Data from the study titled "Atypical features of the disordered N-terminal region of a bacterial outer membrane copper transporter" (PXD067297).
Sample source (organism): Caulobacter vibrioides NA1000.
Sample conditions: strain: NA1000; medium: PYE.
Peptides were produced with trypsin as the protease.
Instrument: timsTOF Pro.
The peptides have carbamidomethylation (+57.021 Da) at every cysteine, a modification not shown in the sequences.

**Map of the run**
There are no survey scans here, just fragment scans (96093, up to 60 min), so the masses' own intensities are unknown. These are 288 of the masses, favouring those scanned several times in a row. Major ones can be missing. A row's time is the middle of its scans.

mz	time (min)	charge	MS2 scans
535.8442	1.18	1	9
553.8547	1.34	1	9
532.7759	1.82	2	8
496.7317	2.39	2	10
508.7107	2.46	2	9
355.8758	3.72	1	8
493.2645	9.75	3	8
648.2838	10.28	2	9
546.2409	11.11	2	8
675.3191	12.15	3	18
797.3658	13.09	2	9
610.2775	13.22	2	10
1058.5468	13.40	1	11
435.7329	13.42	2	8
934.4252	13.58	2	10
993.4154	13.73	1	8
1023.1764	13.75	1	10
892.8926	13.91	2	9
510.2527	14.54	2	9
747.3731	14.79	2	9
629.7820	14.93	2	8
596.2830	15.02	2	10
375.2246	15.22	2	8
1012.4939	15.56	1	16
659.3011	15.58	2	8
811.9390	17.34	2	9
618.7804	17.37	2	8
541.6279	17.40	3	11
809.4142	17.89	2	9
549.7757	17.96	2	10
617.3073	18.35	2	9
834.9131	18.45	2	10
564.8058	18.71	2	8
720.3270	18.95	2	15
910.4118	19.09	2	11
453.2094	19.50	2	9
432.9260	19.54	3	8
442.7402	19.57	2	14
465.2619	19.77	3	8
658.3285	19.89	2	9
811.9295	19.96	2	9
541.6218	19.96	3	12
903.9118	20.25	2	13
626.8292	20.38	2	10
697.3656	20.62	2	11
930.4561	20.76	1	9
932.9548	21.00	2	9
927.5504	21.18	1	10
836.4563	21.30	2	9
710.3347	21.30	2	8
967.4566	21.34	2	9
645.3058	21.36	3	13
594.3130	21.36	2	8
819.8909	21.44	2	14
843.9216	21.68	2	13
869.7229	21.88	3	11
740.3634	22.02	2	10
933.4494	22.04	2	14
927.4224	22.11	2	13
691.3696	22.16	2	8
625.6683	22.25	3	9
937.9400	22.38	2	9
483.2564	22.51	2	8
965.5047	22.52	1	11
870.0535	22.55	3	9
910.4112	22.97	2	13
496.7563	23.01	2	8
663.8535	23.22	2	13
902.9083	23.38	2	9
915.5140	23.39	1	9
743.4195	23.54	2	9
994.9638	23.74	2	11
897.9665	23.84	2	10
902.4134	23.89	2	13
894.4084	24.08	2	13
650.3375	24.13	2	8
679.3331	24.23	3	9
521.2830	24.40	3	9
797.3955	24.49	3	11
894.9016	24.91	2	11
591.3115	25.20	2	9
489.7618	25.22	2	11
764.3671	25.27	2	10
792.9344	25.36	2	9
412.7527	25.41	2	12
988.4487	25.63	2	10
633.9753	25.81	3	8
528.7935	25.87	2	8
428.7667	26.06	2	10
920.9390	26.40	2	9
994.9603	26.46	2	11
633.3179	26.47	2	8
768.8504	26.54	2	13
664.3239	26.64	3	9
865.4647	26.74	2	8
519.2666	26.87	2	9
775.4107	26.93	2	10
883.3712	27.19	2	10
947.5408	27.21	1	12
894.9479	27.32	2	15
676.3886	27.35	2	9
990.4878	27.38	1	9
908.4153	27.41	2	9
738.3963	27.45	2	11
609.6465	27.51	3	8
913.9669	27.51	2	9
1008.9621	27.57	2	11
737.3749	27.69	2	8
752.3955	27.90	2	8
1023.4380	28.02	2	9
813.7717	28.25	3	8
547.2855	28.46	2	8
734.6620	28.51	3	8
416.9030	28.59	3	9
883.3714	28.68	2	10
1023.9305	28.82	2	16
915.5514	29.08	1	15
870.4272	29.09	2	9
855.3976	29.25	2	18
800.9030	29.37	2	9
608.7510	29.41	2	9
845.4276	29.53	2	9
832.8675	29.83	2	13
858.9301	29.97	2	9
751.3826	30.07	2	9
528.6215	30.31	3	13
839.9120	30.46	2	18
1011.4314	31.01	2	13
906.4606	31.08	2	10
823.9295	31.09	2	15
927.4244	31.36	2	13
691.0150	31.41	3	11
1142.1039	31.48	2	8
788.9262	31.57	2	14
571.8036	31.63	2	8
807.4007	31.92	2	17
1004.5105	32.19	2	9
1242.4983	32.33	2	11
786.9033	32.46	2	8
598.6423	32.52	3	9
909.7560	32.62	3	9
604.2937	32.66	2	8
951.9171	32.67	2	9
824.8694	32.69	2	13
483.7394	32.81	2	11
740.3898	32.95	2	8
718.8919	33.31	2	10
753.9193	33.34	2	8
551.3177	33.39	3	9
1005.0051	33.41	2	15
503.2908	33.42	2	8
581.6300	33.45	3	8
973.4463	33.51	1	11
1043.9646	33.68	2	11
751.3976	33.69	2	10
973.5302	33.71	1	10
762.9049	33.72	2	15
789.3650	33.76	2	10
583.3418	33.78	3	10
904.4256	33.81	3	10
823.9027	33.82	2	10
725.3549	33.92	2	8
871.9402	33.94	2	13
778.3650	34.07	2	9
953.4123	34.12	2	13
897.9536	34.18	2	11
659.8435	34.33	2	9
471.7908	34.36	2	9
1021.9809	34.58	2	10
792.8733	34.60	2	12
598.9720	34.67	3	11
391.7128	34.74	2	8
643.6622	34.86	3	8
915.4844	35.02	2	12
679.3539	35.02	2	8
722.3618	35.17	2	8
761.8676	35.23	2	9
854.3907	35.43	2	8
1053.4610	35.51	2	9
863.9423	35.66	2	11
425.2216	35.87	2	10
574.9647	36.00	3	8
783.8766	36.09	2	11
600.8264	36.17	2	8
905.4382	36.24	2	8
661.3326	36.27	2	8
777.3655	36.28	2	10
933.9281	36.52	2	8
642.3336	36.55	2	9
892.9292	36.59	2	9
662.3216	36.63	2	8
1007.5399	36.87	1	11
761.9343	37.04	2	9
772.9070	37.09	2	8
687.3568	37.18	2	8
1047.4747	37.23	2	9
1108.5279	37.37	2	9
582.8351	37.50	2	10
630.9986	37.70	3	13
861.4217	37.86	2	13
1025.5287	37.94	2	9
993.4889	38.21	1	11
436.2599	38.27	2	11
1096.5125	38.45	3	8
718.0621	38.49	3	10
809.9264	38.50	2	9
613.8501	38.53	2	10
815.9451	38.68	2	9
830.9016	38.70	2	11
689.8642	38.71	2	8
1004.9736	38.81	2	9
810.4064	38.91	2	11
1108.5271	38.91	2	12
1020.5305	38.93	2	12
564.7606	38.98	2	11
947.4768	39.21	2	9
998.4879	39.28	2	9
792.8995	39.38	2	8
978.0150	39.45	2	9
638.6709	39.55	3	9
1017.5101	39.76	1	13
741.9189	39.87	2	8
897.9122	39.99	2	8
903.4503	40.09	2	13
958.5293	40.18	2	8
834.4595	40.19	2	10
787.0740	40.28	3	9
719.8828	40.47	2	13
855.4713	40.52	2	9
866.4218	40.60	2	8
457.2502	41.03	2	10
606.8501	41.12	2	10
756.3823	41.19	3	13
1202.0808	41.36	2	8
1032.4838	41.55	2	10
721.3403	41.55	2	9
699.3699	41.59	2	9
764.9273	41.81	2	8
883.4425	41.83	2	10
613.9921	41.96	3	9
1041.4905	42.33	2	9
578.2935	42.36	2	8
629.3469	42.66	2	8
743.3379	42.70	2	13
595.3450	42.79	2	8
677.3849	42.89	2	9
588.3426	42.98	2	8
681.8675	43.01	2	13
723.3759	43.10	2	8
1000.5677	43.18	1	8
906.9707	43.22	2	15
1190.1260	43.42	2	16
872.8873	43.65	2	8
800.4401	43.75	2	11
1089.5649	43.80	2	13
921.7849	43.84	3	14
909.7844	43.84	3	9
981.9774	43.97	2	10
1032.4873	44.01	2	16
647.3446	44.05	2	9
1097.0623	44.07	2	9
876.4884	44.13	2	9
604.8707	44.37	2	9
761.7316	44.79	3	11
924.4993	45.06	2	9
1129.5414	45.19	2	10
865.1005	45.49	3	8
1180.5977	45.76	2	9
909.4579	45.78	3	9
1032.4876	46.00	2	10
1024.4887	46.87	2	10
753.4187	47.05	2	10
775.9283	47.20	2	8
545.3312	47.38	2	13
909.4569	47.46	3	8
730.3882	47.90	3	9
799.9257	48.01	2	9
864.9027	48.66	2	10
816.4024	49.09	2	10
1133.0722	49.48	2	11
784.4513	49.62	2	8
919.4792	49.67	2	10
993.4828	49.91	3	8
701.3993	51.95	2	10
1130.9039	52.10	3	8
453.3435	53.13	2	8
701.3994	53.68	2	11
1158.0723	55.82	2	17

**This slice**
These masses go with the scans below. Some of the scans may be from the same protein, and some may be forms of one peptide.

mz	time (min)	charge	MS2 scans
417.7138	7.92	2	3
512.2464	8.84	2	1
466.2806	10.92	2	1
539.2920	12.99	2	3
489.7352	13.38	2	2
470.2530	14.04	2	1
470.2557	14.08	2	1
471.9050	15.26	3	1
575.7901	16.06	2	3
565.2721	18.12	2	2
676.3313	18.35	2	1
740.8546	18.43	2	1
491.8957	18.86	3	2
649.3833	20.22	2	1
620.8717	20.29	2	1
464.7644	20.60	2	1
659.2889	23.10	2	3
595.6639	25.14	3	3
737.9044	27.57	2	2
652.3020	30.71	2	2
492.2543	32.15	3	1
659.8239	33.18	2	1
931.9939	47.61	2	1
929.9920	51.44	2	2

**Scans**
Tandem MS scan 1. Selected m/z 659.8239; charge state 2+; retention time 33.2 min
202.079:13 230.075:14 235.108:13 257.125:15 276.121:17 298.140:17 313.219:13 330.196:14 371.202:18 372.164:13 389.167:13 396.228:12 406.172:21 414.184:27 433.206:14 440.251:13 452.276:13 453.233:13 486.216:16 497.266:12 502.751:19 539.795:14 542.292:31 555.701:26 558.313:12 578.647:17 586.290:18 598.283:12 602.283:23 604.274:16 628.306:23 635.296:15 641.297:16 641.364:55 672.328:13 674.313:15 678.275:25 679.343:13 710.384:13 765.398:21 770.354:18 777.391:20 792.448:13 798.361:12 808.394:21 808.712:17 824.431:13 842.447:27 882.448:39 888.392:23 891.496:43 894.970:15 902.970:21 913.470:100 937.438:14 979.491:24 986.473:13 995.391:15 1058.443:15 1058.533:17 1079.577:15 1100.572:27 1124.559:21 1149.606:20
Putative IDs:
1. TAIQQVSNAWSN	40%
2. another sequence or form	60%
Source protein: Type I secretion outer membrane protein rsaFb (rsaFb, A0A0H3C7S5), if the peptide is right
Marked peaks: 202.079 (y2-18); 372.164 (int. NAW); 396.228 (b4-18); 406.172 (y3); 542.292 (b5); 641.364 (b6); 678.275 (y6); 710.384 (b7-18); 824.431 (b8-18); 842.447 (b8); 888.392 (y8-17); 913.470 (b9)

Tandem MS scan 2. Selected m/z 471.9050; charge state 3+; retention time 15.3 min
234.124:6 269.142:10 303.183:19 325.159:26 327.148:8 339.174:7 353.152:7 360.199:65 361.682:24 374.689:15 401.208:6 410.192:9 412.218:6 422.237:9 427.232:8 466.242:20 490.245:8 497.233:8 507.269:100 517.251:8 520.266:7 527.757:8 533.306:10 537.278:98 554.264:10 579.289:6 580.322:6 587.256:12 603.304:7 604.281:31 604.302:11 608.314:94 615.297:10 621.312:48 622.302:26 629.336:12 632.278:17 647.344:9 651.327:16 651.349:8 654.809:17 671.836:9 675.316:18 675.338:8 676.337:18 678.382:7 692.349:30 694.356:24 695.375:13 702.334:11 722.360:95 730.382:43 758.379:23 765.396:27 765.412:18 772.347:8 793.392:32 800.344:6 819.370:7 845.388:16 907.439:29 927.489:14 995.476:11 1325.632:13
Putative IDs:
1. APRPDANANFGQR	99%
Source protein: Translation initiation factor IF-2 (infB, Q9AC25)
Marked peaks: 269.142 (b5(2+)); 360.199 (y3); 361.682 (b7(2+)); 466.242 (int. PRPD); 490.245 (y4-17); 507.269 (y4); 527.757 (b10(2+)); 537.278 (b5); 580.322 (a6); 604.281 (y5-17); 608.314 (b6); 621.312 (y5); 671.836 (y12(2+)); 675.316 (y6-17); 692.349 (y6); 722.360 (b7); 765.396 (a8); 793.392 (b8); 907.439 (b9); 1325.632 (y12-17)

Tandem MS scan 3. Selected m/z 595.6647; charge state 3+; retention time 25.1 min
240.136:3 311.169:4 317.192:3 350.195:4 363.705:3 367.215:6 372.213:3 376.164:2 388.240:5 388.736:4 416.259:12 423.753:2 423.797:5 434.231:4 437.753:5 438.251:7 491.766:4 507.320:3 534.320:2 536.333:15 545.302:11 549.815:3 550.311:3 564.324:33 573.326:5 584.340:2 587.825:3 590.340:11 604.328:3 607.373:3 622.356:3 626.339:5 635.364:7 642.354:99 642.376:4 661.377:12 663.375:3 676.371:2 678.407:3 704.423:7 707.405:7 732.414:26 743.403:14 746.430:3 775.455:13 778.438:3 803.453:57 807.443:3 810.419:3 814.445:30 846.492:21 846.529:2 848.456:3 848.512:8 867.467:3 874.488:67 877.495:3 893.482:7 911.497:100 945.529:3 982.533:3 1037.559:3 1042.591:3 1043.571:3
Putative IDs:
1. GPRPGVPAAAPATPEIQR	99%
Source protein: Translation initiation factor IF-2 (infB, Q9AC25)
Marked peaks: 240.136 (int. PAA); 311.169 (int. PAAA); 372.213 (y6(2+)); 416.259 (y3); 437.753 (b10(2+)); 491.766 (y9(2+)); 536.333 (a6); 545.302 (y4); 564.324 (b6); 642.354 (y5); 661.377 (b7); 676.371 (b15-18(2+)); 704.423 (a8); 732.414 (b8); 743.403 (y6); 775.455 (a9); 803.453 (b9); 807.443 (y16-17(2+)); 814.445 (y7); 846.492 (a10); 874.488 (b10); 893.482 (y8-18); 911.497 (y8); 982.533 (y9); 1042.591 (b12)

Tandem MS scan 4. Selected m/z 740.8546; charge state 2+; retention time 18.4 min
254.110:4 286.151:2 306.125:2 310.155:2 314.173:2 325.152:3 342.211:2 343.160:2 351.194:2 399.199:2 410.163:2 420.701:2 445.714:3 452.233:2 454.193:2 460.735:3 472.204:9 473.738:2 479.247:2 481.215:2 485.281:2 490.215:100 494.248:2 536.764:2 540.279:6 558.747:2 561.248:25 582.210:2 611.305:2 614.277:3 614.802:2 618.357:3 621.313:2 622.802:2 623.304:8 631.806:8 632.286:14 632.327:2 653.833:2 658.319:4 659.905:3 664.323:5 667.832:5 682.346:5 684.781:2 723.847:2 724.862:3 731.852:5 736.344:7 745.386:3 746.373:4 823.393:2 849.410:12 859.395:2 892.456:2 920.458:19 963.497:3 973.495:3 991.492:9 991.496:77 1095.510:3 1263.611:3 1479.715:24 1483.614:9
Putative IDs:
1. THAPASGNLAAPSSAE	90%
Source protein: Translation initiation factor IF-2 (infB, Q9AC25)
Marked peaks: 306.125 (y3); 310.155 (b3); 343.160 (int. APSS); 460.735 (b10(2+)); 472.204 (y5-18); 490.215 (y5); 540.279 (int. PASGNL); 561.248 (y6); 614.277 (y7-18); 622.802 (b14-18(2+)); 623.304 (b14-17(2+)); 631.806 (b14(2+)); 632.286 (y7); 658.319 (b15-18(2+)); 731.852 (precursor-18(2+)); 736.344 (b8); 745.386 (y8); 849.410 (b9); 920.458 (b10); 963.497 (a11); 973.495 (b11-18); 991.496 (b11)

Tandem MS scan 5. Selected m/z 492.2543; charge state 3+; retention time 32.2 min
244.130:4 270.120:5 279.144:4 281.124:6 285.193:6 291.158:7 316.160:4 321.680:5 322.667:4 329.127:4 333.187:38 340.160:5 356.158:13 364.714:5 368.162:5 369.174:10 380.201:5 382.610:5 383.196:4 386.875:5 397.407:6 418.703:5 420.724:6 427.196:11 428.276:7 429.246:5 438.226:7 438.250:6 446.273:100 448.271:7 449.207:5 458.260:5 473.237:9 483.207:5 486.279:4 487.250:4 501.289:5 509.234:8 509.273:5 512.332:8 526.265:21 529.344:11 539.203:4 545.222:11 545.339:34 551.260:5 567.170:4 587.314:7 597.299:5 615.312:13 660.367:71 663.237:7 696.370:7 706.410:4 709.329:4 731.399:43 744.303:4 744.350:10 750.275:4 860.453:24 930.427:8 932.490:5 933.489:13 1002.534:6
Putative IDs:
1. ASAGVSAAEADVLSAR	90%
Source protein: Type I secretion outer membrane protein rsaFb (rsaFb, A0A0H3C7S5)
Marked peaks: 244.130 (int. GVS); 316.160 (y3-17); 321.680 (y6-18(2+)); 333.187 (y3); 429.246 (y4-17); 446.273 (y4); 473.237 (b6); 526.265 (b7-18); 545.339 (y5); 587.314 (a8); 597.299 (b8-18); 615.312 (b8); 660.367 (y6); 731.399 (y7); 744.350 (b9); 860.453 (y8); 930.427 (b11); 1002.534 (y10)

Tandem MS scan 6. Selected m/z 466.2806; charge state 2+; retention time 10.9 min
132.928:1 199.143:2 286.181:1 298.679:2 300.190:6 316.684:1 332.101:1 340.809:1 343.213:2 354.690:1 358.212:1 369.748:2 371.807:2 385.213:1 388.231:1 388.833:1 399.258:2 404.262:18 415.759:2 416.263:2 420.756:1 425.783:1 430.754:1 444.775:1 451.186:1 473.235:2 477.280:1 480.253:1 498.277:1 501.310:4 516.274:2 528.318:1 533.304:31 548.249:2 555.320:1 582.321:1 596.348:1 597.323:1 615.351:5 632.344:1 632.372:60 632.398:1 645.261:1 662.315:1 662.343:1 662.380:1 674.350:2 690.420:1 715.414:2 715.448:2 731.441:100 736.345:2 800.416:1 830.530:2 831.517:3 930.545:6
Putative IDs:
1. TVVVETKR	99%
Source protein: Translation initiation factor IF-2 (infB, Q9AC25)
Marked peaks: 199.143 (int. VV); 300.190 (b3); 399.258 (b4); 404.262 (y3); 415.759 (y7(2+)); 416.263 (y7(2+)+i); 516.274 (y4-17); 533.304 (y4); 615.351 (y5-17); 632.372 (y5); 731.441 (y6)

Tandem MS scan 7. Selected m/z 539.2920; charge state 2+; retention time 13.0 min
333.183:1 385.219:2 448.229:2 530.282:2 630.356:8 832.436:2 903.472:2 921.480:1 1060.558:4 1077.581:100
Putative IDs:
1. AGYRPTVSAR	90%
Source protein: Type I secretion outer membrane protein rsaFb (rsaFb, A0A0H3C7S5)
Marked peaks: 333.183 (y3); 385.219 (y7-17(2+)); 448.229 (b4); 530.282 (precursor-18(2+)); 630.356 (y6); 832.436 (b8); 903.472 (b9); 1077.581 (precursor)

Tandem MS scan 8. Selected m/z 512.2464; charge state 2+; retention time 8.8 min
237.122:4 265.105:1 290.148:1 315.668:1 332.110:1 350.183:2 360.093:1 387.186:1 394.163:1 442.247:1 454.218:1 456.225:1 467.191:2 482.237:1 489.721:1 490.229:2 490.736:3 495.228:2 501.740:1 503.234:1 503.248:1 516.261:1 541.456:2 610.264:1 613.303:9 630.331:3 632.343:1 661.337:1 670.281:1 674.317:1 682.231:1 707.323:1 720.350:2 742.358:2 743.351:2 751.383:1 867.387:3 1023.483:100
Putative IDs:
1. TYEPSRDR	80%
2. another sequence or form	20%
Source protein: Translation initiation factor IF-2 (infB, Q9AC25), if the peptide is right
Marked peaks: 237.122 (a2); 290.148 (y2); 315.668 (y5(2+)); 394.163 (b3); 503.248 (precursor-18(2+)); 516.261 (y4-17); 613.303 (y5-17); 630.331 (y5); 742.358 (y6-17); 1023.483 (precursor)

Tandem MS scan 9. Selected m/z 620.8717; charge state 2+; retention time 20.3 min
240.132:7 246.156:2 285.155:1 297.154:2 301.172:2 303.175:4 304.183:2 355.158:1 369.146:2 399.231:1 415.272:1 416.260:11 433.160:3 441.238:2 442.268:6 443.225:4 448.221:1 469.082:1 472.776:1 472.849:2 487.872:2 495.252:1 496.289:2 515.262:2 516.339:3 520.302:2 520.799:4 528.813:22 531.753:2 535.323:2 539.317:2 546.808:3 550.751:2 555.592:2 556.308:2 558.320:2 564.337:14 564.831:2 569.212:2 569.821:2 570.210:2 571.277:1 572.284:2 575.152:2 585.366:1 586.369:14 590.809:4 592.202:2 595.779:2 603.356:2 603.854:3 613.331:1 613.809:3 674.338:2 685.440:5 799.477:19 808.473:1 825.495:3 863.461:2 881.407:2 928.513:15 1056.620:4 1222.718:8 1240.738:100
Putative IDs:
1. IAKENVAVLQR	99%
Source protein: Type I secretion outer membrane protein rsaFb (rsaFb, A0A0H3C7S5)
Marked peaks: 285.155 (int. NVA); 303.175 (y2); 399.231 (y3-17); 416.260 (y3); 442.268 (b4); 443.225 (int. AKEN); 520.302 (y9-17(2+)); 528.813 (y9(2+)); 556.308 (b5); 564.337 (y10(2+)); 586.369 (y5); 685.440 (y6); 799.477 (y7); 825.495 (b8); 928.513 (y8); 1056.620 (y9); 1240.738 (precursor)

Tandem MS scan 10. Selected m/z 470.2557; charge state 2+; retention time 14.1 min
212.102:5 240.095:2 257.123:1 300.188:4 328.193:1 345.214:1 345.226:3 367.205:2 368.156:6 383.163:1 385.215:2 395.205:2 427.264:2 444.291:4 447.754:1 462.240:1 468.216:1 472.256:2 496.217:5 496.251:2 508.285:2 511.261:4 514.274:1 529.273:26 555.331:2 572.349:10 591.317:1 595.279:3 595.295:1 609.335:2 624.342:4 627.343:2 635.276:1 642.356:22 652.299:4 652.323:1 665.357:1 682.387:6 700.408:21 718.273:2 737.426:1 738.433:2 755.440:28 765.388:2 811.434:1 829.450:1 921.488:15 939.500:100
Putative IDs:
1. QE(-18.01)QQVGLR	75%
2. another sequence or form	25%
Source protein: Type I secretion outer membrane protein rsaFb (rsaFb, A0A0H3C7S5), if the peptide is right
Marked peaks: 212.102 (a2); 240.095 (b2); 328.193 (y3-17); 345.226 (y3); 368.156 (b3); 427.264 (y4-17); 444.291 (y4); 468.216 (a4); 496.217 (b4); 555.331 (y5-17); 572.349 (y5); 595.279 (b5); 635.276 (b6-17); 652.299 (b6); 700.408 (y6); 765.388 (b7); 811.434 (y7); 939.500 (precursor)

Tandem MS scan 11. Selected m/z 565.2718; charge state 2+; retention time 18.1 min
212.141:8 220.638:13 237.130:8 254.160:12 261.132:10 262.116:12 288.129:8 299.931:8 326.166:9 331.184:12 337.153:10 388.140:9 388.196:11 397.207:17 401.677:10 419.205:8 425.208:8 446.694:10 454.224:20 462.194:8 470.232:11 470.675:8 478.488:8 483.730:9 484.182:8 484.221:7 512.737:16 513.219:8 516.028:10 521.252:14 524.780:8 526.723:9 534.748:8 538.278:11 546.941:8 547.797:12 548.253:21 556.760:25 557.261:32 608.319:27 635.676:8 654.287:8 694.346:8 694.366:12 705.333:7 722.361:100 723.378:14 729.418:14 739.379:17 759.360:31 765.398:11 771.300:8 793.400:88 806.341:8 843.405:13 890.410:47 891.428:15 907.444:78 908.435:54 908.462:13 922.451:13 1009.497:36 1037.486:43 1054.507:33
Compared with scan 2, this peptide measures about 284.16 Da lighter. The peaks in common include that scan's b6, b7, b8 and b9. Shifted by that mass: scan 2's y5 to 337.153 (y3 here).
Putative IDs:
1. APRPDANANFG	98%
Source protein: Translation initiation factor IF-2 (infB, Q9AC25)
Marked peaks: 337.153 (y3); 388.196 (b8-18(2+)); 397.207 (b8(2+)); 454.224 (b9(2+)); 556.760 (precursor-17(2+)); 557.261 (precursor-17(2+)+i); 608.319 (b6); 694.366 (a7); 705.333 (b7-17); 722.361 (b7); 793.400 (b8); 890.410 (b9-17); 907.444 (b9); 1037.486 (b10-17); 1054.507 (b10)

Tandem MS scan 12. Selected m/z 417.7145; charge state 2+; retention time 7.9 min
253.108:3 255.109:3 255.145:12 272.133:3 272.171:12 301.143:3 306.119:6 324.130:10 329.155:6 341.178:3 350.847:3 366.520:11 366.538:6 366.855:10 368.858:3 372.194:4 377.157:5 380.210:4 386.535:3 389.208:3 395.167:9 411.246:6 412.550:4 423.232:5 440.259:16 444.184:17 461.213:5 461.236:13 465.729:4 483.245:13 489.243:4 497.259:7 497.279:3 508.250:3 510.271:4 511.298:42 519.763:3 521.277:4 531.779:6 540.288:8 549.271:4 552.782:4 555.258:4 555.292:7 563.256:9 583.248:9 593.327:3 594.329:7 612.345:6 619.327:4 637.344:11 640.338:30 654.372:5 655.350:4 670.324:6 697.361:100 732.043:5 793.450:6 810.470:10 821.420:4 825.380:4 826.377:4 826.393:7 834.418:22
Putative IDs:
1. HGEAPAPR	99%
Source protein: Translation initiation factor IF-2 (infB, Q9AC25)
Marked peaks: 255.145 (y2-17); 272.171 (y2); 306.119 (b3-18); 324.130 (b3); 377.157 (b4-18); 395.167 (b4); 423.232 (y4-17); 440.259 (y4); 511.298 (y5); 563.256 (b6); 640.338 (y6); 697.361 (y7); 834.418 (precursor)

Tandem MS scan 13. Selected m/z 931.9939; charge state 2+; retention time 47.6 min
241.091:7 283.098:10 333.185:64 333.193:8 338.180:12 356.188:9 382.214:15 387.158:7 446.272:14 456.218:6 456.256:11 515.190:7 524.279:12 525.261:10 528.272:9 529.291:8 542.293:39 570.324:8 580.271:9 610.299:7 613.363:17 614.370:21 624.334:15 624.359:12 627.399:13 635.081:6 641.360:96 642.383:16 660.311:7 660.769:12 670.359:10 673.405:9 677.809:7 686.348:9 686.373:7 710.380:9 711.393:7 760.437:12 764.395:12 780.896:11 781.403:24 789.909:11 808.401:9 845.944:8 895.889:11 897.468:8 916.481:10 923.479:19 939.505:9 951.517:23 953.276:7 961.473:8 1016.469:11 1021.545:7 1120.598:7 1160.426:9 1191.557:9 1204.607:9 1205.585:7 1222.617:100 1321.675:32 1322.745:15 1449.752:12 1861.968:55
Putative IDs:
1. TAIQQVSNAW(+3.99)SNLLASR	90%
Source protein: Type I secretion outer membrane protein rsaFb (rsaFb, A0A0H3C7S5)
Marked peaks: 333.185 (y3); 446.272 (y4); 524.279 (b5-18); 525.261 (b5-17); 542.293 (b5); 613.363 (a6); 624.334 (b6-17); 641.360 (b6); 673.405 (y6); 710.380 (b7-18); 760.437 (y7); 780.896 (y14-17(2+)); 845.944 (y15(2+)); 923.479 (precursor-17(2+)); 1021.545 (y9); 1204.607 (y11-18); 1205.585 (y11-17); 1222.617 (y11); 1321.675 (y12); 1449.752 (y13)

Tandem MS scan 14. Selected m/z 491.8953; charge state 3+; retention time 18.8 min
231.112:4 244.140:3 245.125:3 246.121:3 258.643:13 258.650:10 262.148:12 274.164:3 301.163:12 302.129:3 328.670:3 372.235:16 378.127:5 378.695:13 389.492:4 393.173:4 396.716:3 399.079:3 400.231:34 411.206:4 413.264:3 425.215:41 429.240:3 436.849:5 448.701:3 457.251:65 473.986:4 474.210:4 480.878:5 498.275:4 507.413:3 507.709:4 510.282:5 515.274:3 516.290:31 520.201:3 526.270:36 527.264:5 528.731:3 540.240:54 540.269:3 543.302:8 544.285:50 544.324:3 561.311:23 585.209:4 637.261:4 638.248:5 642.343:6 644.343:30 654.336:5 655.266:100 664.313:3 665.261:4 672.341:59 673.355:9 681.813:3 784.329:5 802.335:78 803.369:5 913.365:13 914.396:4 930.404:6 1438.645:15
Putative IDs:
1. RSGVGSQFDDYSR	99%
Source protein: Type I secretion outer membrane protein rsaFb (rsaFb, A0A0H3C7S5)
Marked peaks: 244.140 (b2); 245.125 (y2-17); 262.148 (y2); 301.163 (b3); 372.235 (a4); 378.127 (int. FDD); 400.231 (b4); 425.215 (y3); 457.251 (b5); 516.290 (a6); 526.270 (b6-18); 527.264 (b6-17); 540.240 (y4); 544.285 (b6); 637.261 (y5-18); 638.248 (y5-17); 644.343 (a7); 654.336 (b7-18); 655.266 (y5); 672.341 (b7); 784.329 (y6-18); 802.335 (y6); 913.365 (y7-17); 930.404 (y7)

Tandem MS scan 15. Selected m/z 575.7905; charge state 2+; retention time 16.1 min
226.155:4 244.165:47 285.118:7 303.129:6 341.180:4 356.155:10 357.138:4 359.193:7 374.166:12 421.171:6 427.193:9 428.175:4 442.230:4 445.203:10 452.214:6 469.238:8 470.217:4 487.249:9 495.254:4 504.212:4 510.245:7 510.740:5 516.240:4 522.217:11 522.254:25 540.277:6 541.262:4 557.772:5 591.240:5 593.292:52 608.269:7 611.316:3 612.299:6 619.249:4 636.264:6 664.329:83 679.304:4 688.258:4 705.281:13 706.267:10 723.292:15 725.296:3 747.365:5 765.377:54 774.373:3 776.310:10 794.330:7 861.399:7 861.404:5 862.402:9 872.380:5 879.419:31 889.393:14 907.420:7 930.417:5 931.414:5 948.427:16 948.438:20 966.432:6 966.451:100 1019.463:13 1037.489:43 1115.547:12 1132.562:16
Putative IDs:
1. LASNTAAYDPK	99%
Source protein: Type I secretion outer membrane protein rsaFb (rsaFb, A0A0H3C7S5)
Marked peaks: 226.155 (y2-18); 244.165 (y2); 285.118 (int. SNT-18); 303.129 (int. SNT); 341.180 (y3-18); 359.193 (y3); 374.166 (int. ASNT); 421.171 (int. AAYD); 469.238 (b5-18); 487.249 (b5); 510.245 (y10-18(2+)); 522.254 (y4); 540.277 (b6-18); 541.262 (b6-17); 593.292 (y5); 611.316 (b7-18); 612.299 (b7-17); 664.329 (y6); 747.365 (y7-18); 765.377 (y7); 774.373 (b8-18); 861.404 (y8-18); 879.419 (y8); 907.420 (b9); 948.438 (y9-18); 966.451 (y9); 1037.489 (y10)

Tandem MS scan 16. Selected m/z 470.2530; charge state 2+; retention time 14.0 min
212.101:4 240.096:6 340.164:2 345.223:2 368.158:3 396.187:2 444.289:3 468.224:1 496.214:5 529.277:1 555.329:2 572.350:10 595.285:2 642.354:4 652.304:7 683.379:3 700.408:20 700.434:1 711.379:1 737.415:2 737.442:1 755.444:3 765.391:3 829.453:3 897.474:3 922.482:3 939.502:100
Putative IDs:
1. QE(-18.01)QQVGLR	75%
2. another sequence or form	25%
Source protein: Type I secretion outer membrane protein rsaFb (rsaFb, A0A0H3C7S5), if the peptide is right
Marked peaks: 212.101 (a2); 240.096 (b2); 340.164 (a3); 345.223 (y3); 368.158 (b3); 444.289 (y4); 496.214 (b4); 555.329 (y5-17); 572.350 (y5); 595.285 (b5); 652.304 (b6); 683.379 (y6-17); 700.408 (y6); 765.391 (b7); 939.502 (precursor)

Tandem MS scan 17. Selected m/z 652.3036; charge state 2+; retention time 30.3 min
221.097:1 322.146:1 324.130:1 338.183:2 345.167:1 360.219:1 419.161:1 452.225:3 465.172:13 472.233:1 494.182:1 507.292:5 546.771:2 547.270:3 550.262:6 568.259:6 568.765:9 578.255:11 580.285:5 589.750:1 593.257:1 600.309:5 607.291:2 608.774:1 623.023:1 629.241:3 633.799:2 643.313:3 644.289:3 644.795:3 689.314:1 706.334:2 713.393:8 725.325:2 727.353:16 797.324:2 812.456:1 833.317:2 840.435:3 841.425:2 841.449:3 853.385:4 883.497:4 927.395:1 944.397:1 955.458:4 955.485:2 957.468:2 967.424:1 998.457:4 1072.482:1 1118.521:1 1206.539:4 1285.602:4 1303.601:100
Putative IDs: no reliable match

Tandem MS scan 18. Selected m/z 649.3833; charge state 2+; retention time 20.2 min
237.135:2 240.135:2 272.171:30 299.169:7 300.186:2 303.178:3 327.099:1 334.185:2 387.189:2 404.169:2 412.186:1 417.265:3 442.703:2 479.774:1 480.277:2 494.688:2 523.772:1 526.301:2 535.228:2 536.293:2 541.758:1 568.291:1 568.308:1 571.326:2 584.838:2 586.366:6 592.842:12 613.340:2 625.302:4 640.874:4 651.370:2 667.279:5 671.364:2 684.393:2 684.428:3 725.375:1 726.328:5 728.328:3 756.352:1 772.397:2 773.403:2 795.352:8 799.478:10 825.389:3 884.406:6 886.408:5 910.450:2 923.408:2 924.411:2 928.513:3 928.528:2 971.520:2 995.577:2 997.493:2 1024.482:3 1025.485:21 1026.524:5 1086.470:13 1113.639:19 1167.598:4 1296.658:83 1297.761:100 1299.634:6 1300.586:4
Putative IDs: unknown

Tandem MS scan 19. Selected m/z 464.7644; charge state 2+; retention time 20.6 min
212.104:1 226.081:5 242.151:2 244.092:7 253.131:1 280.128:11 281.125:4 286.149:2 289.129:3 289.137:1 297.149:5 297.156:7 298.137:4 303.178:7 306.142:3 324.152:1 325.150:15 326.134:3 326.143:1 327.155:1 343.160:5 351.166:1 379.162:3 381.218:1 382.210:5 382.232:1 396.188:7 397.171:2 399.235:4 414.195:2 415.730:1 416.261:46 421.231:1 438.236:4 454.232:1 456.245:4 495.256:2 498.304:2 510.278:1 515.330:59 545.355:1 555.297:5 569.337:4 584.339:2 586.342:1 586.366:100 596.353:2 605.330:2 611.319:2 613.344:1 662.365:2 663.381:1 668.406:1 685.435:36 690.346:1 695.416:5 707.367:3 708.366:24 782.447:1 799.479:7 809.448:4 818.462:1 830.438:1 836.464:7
Relative to scan 9, the neutral mass is about 312.21 Da lighter. The peaks in common include scan 9's y2, y3, y5, y6 and y7. Moved by the same mass: scan 9's b5 to 244.092 (b2 here).
Putative IDs:
1. ENVAVLQR	99%
Source protein: Type I secretion outer membrane protein rsaFb (rsaFb, A0A0H3C7S5)
Marked peaks: 226.081 (b2-18); 242.151 (int. LQ); 244.092 (b2); 286.149 (y2-17); 303.178 (y2); 325.150 (b3-18); 326.134 (b3-17); 343.160 (b3); 396.188 (b4-18); 397.171 (b4-17); 399.235 (y3-17); 414.195 (b4); 416.261 (y3); 495.256 (b5-18); 498.304 (y4-17); 515.330 (y4); 569.337 (y5-17); 586.366 (y5); 668.406 (y6-17); 685.435 (y6); 782.447 (y7-17); 799.479 (y7)

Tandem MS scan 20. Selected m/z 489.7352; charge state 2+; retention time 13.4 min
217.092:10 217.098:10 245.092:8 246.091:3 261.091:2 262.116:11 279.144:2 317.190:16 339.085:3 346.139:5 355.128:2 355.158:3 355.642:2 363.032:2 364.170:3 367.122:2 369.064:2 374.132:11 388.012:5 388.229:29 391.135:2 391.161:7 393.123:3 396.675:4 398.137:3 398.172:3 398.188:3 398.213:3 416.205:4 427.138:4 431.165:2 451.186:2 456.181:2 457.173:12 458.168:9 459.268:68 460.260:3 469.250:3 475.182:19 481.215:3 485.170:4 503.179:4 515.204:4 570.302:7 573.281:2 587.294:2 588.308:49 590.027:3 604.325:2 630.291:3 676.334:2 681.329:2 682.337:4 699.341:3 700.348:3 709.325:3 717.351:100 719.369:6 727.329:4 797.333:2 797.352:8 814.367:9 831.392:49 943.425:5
Putative IDs:
1. FNEEAAAAR	99%
Source protein: Type I secretion outer membrane protein rsaFb (rsaFb, A0A0H3C7S5)
Marked peaks: 245.092 (b2-17); 262.116 (b2); 317.190 (y3); 374.132 (b3-17); 388.229 (y4); 391.161 (b3); 416.205 (y8(2+)); 459.268 (y5); 481.215 (precursor-17(2+)); 503.179 (b4-17); 570.302 (y6-18); 588.308 (y6); 699.341 (y7-18); 717.351 (y7); 814.367 (y8-17); 831.392 (y8)

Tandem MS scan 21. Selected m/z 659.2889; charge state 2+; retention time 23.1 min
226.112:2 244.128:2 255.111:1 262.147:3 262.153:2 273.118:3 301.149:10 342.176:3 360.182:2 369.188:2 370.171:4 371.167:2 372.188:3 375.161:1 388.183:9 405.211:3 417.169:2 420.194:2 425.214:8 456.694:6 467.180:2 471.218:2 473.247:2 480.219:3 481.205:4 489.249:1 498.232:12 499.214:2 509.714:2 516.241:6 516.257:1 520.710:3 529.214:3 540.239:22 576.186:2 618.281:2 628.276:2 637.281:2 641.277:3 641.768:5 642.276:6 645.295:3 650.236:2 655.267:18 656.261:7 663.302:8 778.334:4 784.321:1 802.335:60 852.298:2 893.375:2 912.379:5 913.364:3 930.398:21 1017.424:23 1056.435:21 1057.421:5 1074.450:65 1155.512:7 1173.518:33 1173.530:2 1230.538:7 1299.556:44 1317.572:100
Relative to scan 14, the neutral mass is about 156.10 Da lighter. The peaks in common include that scan's y2, y3, y4, y5, y6 and y7. Moved by the same mass: that scan's b4 to 244.128 (b3 here), b5 to 301.149 (b4 here), b6 to 388.183 (b5 here), b7 to 516.241 (b6 here).
Putative IDs:
1. SGVGSQFDDYSR	99%
Source protein: Type I secretion outer membrane protein rsaFb (rsaFb, A0A0H3C7S5)
Marked peaks: 244.128 (b3); 255.111 (int. GSQ-18); 262.153 (y2); 273.118 (int. GSQ); 301.149 (b4); 370.171 (b5-18); 372.188 (int. VGSQ); 388.183 (b5); 425.214 (y3); 456.694 (y7-18(2+)); 498.232 (b6-18); 499.214 (b6-17); 516.241 (b6); 529.214 (y9-17(2+)); 540.239 (y4); 645.295 (b7-18); 655.267 (y5); 663.302 (b7); 778.334 (b8); 784.321 (y6-18); 802.335 (y6); 893.375 (b9); 912.379 (y7-18); 913.364 (y7-17); 930.398 (y7); 1017.424 (y8); 1056.435 (b10); 1057.421 (y9-17); 1074.450 (y9); 1155.512 (y10-18); 1173.518 (y10); 1230.538 (y11); 1317.572 (precursor)

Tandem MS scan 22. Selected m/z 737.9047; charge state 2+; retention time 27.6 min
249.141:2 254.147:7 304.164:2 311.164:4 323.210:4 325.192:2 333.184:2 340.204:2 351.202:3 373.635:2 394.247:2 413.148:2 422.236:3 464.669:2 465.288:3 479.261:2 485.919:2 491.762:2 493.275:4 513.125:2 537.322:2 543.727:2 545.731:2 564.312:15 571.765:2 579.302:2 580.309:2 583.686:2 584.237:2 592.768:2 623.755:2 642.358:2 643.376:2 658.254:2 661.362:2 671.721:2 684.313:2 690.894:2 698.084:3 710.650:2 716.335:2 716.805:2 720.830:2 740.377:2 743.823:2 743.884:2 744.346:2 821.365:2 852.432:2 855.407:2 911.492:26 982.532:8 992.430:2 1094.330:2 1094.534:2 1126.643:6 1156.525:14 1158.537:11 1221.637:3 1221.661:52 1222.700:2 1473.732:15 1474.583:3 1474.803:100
Against scan 3, this peptide measures about 310.18 Da lighter. Shared peaks include scan 3's y5, y8, y9 and y9(2+). Shifted by that mass: that scan's b6 to 254.147 (b3 here), b7 to 351.202 (b4 here), b8 to 422.236 (b5 here), b9 to 493.275 (b6 here), b10 to 564.312 (b7 here).
Putative IDs:
1. PGVPAAAPATPEIQR	99%
Source protein: Translation initiation factor IF-2 (infB, Q9AC25)
Marked peaks: 254.147 (b3); 351.202 (b4); 422.236 (b5); 479.261 (int. PAAAPA); 491.762 (y9(2+)); 493.275 (b6); 564.312 (b7); 642.358 (y5); 661.362 (b8); 911.492 (y8); 982.532 (y9); 1221.661 (y12); 1474.803 (precursor)

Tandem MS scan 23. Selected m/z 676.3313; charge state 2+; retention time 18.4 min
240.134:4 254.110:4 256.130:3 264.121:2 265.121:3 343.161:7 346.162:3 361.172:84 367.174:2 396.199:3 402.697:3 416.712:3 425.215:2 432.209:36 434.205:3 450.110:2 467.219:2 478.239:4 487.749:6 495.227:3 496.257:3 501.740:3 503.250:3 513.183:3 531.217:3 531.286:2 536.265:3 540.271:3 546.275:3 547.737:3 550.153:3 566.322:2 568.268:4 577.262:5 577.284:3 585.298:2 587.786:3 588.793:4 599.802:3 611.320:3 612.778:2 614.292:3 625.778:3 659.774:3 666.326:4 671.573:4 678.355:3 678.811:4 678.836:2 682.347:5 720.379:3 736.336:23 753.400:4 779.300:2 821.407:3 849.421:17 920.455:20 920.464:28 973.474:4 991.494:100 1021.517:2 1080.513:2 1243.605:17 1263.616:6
Relative to scan 4, this peptide measures about 129.05 Da lighter. Recurring here: that scan's b8, b9, b10 and b11. Moved by the same mass: scan 4's y5 to 361.172 (y4 here), y6 to 432.209 (y5 here), y7 to 503.250 (y6 here).
Putative IDs:
1. THAPASGNLAAPSSA	90%
Source protein: Translation initiation factor IF-2 (infB, Q9AC25)
Marked peaks: 240.134 (int. APA); 256.130 (int. PAS); 264.121 (y3); 343.161 (y4-18); 361.172 (y4); 425.215 (b9(2+)); 432.209 (y5); 478.239 (b5); 496.257 (b11(2+)); 503.250 (y6); 536.265 (b12-17(2+)); 736.336 (b8); 849.421 (b9); 920.455 (b10); 973.474 (b11-18); 991.494 (b11)

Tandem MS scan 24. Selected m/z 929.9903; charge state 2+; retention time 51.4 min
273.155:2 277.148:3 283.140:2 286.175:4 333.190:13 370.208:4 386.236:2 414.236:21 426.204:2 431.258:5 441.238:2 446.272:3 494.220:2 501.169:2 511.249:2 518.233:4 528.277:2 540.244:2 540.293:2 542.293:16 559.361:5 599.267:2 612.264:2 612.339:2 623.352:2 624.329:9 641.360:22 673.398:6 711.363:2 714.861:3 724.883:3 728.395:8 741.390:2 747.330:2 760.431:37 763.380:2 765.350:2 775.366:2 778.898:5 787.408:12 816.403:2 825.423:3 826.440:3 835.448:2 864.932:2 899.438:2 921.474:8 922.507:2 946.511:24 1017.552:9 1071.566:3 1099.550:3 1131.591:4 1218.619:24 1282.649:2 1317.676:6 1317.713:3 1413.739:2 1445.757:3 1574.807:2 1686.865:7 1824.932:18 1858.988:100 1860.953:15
Relative to scan 13, the neutral mass is about 4.01 Da lighter. Shared peaks include that scan's b5, b6, y3, y4, y6 and y7. Shifted by that mass: scan 13's y9 to 1017.552, y11 to 1218.619, y12 to 1317.676, y13 to 1445.757.
Putative IDs:
1. TAIQQVSNAWSNLLASR	99%
Source protein: Type I secretion outer membrane protein rsaFb (rsaFb, A0A0H3C7S5)
Marked peaks: 286.175 (b3); 333.190 (y3); 370.208 (int. IQQ); 414.236 (b4); 446.272 (y4); 542.293 (b5); 559.361 (y5); 623.352 (b6-18); 624.329 (b6-17); 641.360 (b6); 673.398 (y6); 711.363 (b7-17); 714.861 (y13-17(2+)); 728.395 (b7); 760.431 (y7); 778.898 (y14-17(2+)); 787.408 (y14(2+)); 825.423 (b8-17); 835.448 (y15-17(2+)); 921.474 (precursor-17(2+)); 946.511 (y8); 1017.552 (y9); 1099.550 (b10); 1131.591 (y10); 1218.619 (y11); 1317.676 (y12); 1413.739 (b13); 1445.757 (y13); 1686.865 (y15); 1858.988 (precursor)

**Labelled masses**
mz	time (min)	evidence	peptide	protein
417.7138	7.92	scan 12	HGEAPAPR	infB
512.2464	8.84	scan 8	TYEPSRDR (uncertain)	infB, if the peptide is right
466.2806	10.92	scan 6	TVVVETKR	infB
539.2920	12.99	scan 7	AGYRPTVSAR	rsaFb
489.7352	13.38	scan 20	FNEEAAAAR	rsaFb
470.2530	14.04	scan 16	QE(-18.01)QQVGLR (uncertain)	rsaFb, if the peptide is right
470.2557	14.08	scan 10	QE(-18.01)QQVGLR (uncertain)	rsaFb, if the peptide is right
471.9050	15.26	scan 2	APRPDANANFGQR	infB
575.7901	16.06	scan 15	LASNTAAYDPK	rsaFb
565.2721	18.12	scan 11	APRPDANANFG	infB
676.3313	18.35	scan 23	THAPASGNLAAPSSA	infB
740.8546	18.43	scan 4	THAPASGNLAAPSSAE	infB
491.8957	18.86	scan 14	RSGVGSQFDDYSR	rsaFb
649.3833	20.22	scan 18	not assigned	-
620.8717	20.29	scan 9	IAKENVAVLQR	rsaFb
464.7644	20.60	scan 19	ENVAVLQR	rsaFb
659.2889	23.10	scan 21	SGVGSQFDDYSR	rsaFb
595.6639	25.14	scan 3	GPRPGVPAAAPATPEIQR	infB
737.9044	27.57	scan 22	PGVPAAAPATPEIQR	infB
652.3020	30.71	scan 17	not assigned	-
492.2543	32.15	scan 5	ASAGVSAAEADVLSAR	rsaFb
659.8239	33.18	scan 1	TAIQQVSNAWSN (only a guess)	rsaFb, if the peptide is right
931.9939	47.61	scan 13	TAIQQVSNAW(+3.99)SNLLASR	rsaFb
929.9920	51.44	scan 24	TAIQQVSNAWSNLLASR	rsaFb

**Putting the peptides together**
- Scans 2, 3, 4, 6, 11, 12, 22 and 23: 8 peptides of Translation initiation factor IF-2 (infB, Q9AC25). These scans cover residues 41-48, 51-66, 69-76, 237-249 and 316-333 of its 1009 residues. Scan 8 may belong here too.
- Scans 5, 7, 9, 13, 14, 15, 19, 20, 21 and 24: 9 peptides of Type I secretion outer membrane protein rsaFb (rsaFb, A0A0H3C7S5). These scans cover residues 113-128, 158-168, 259-267, 273-282, 292-304, 346-362 and 436-446 of its 483 residues. Scans 1, 10 and 16 may belong here too.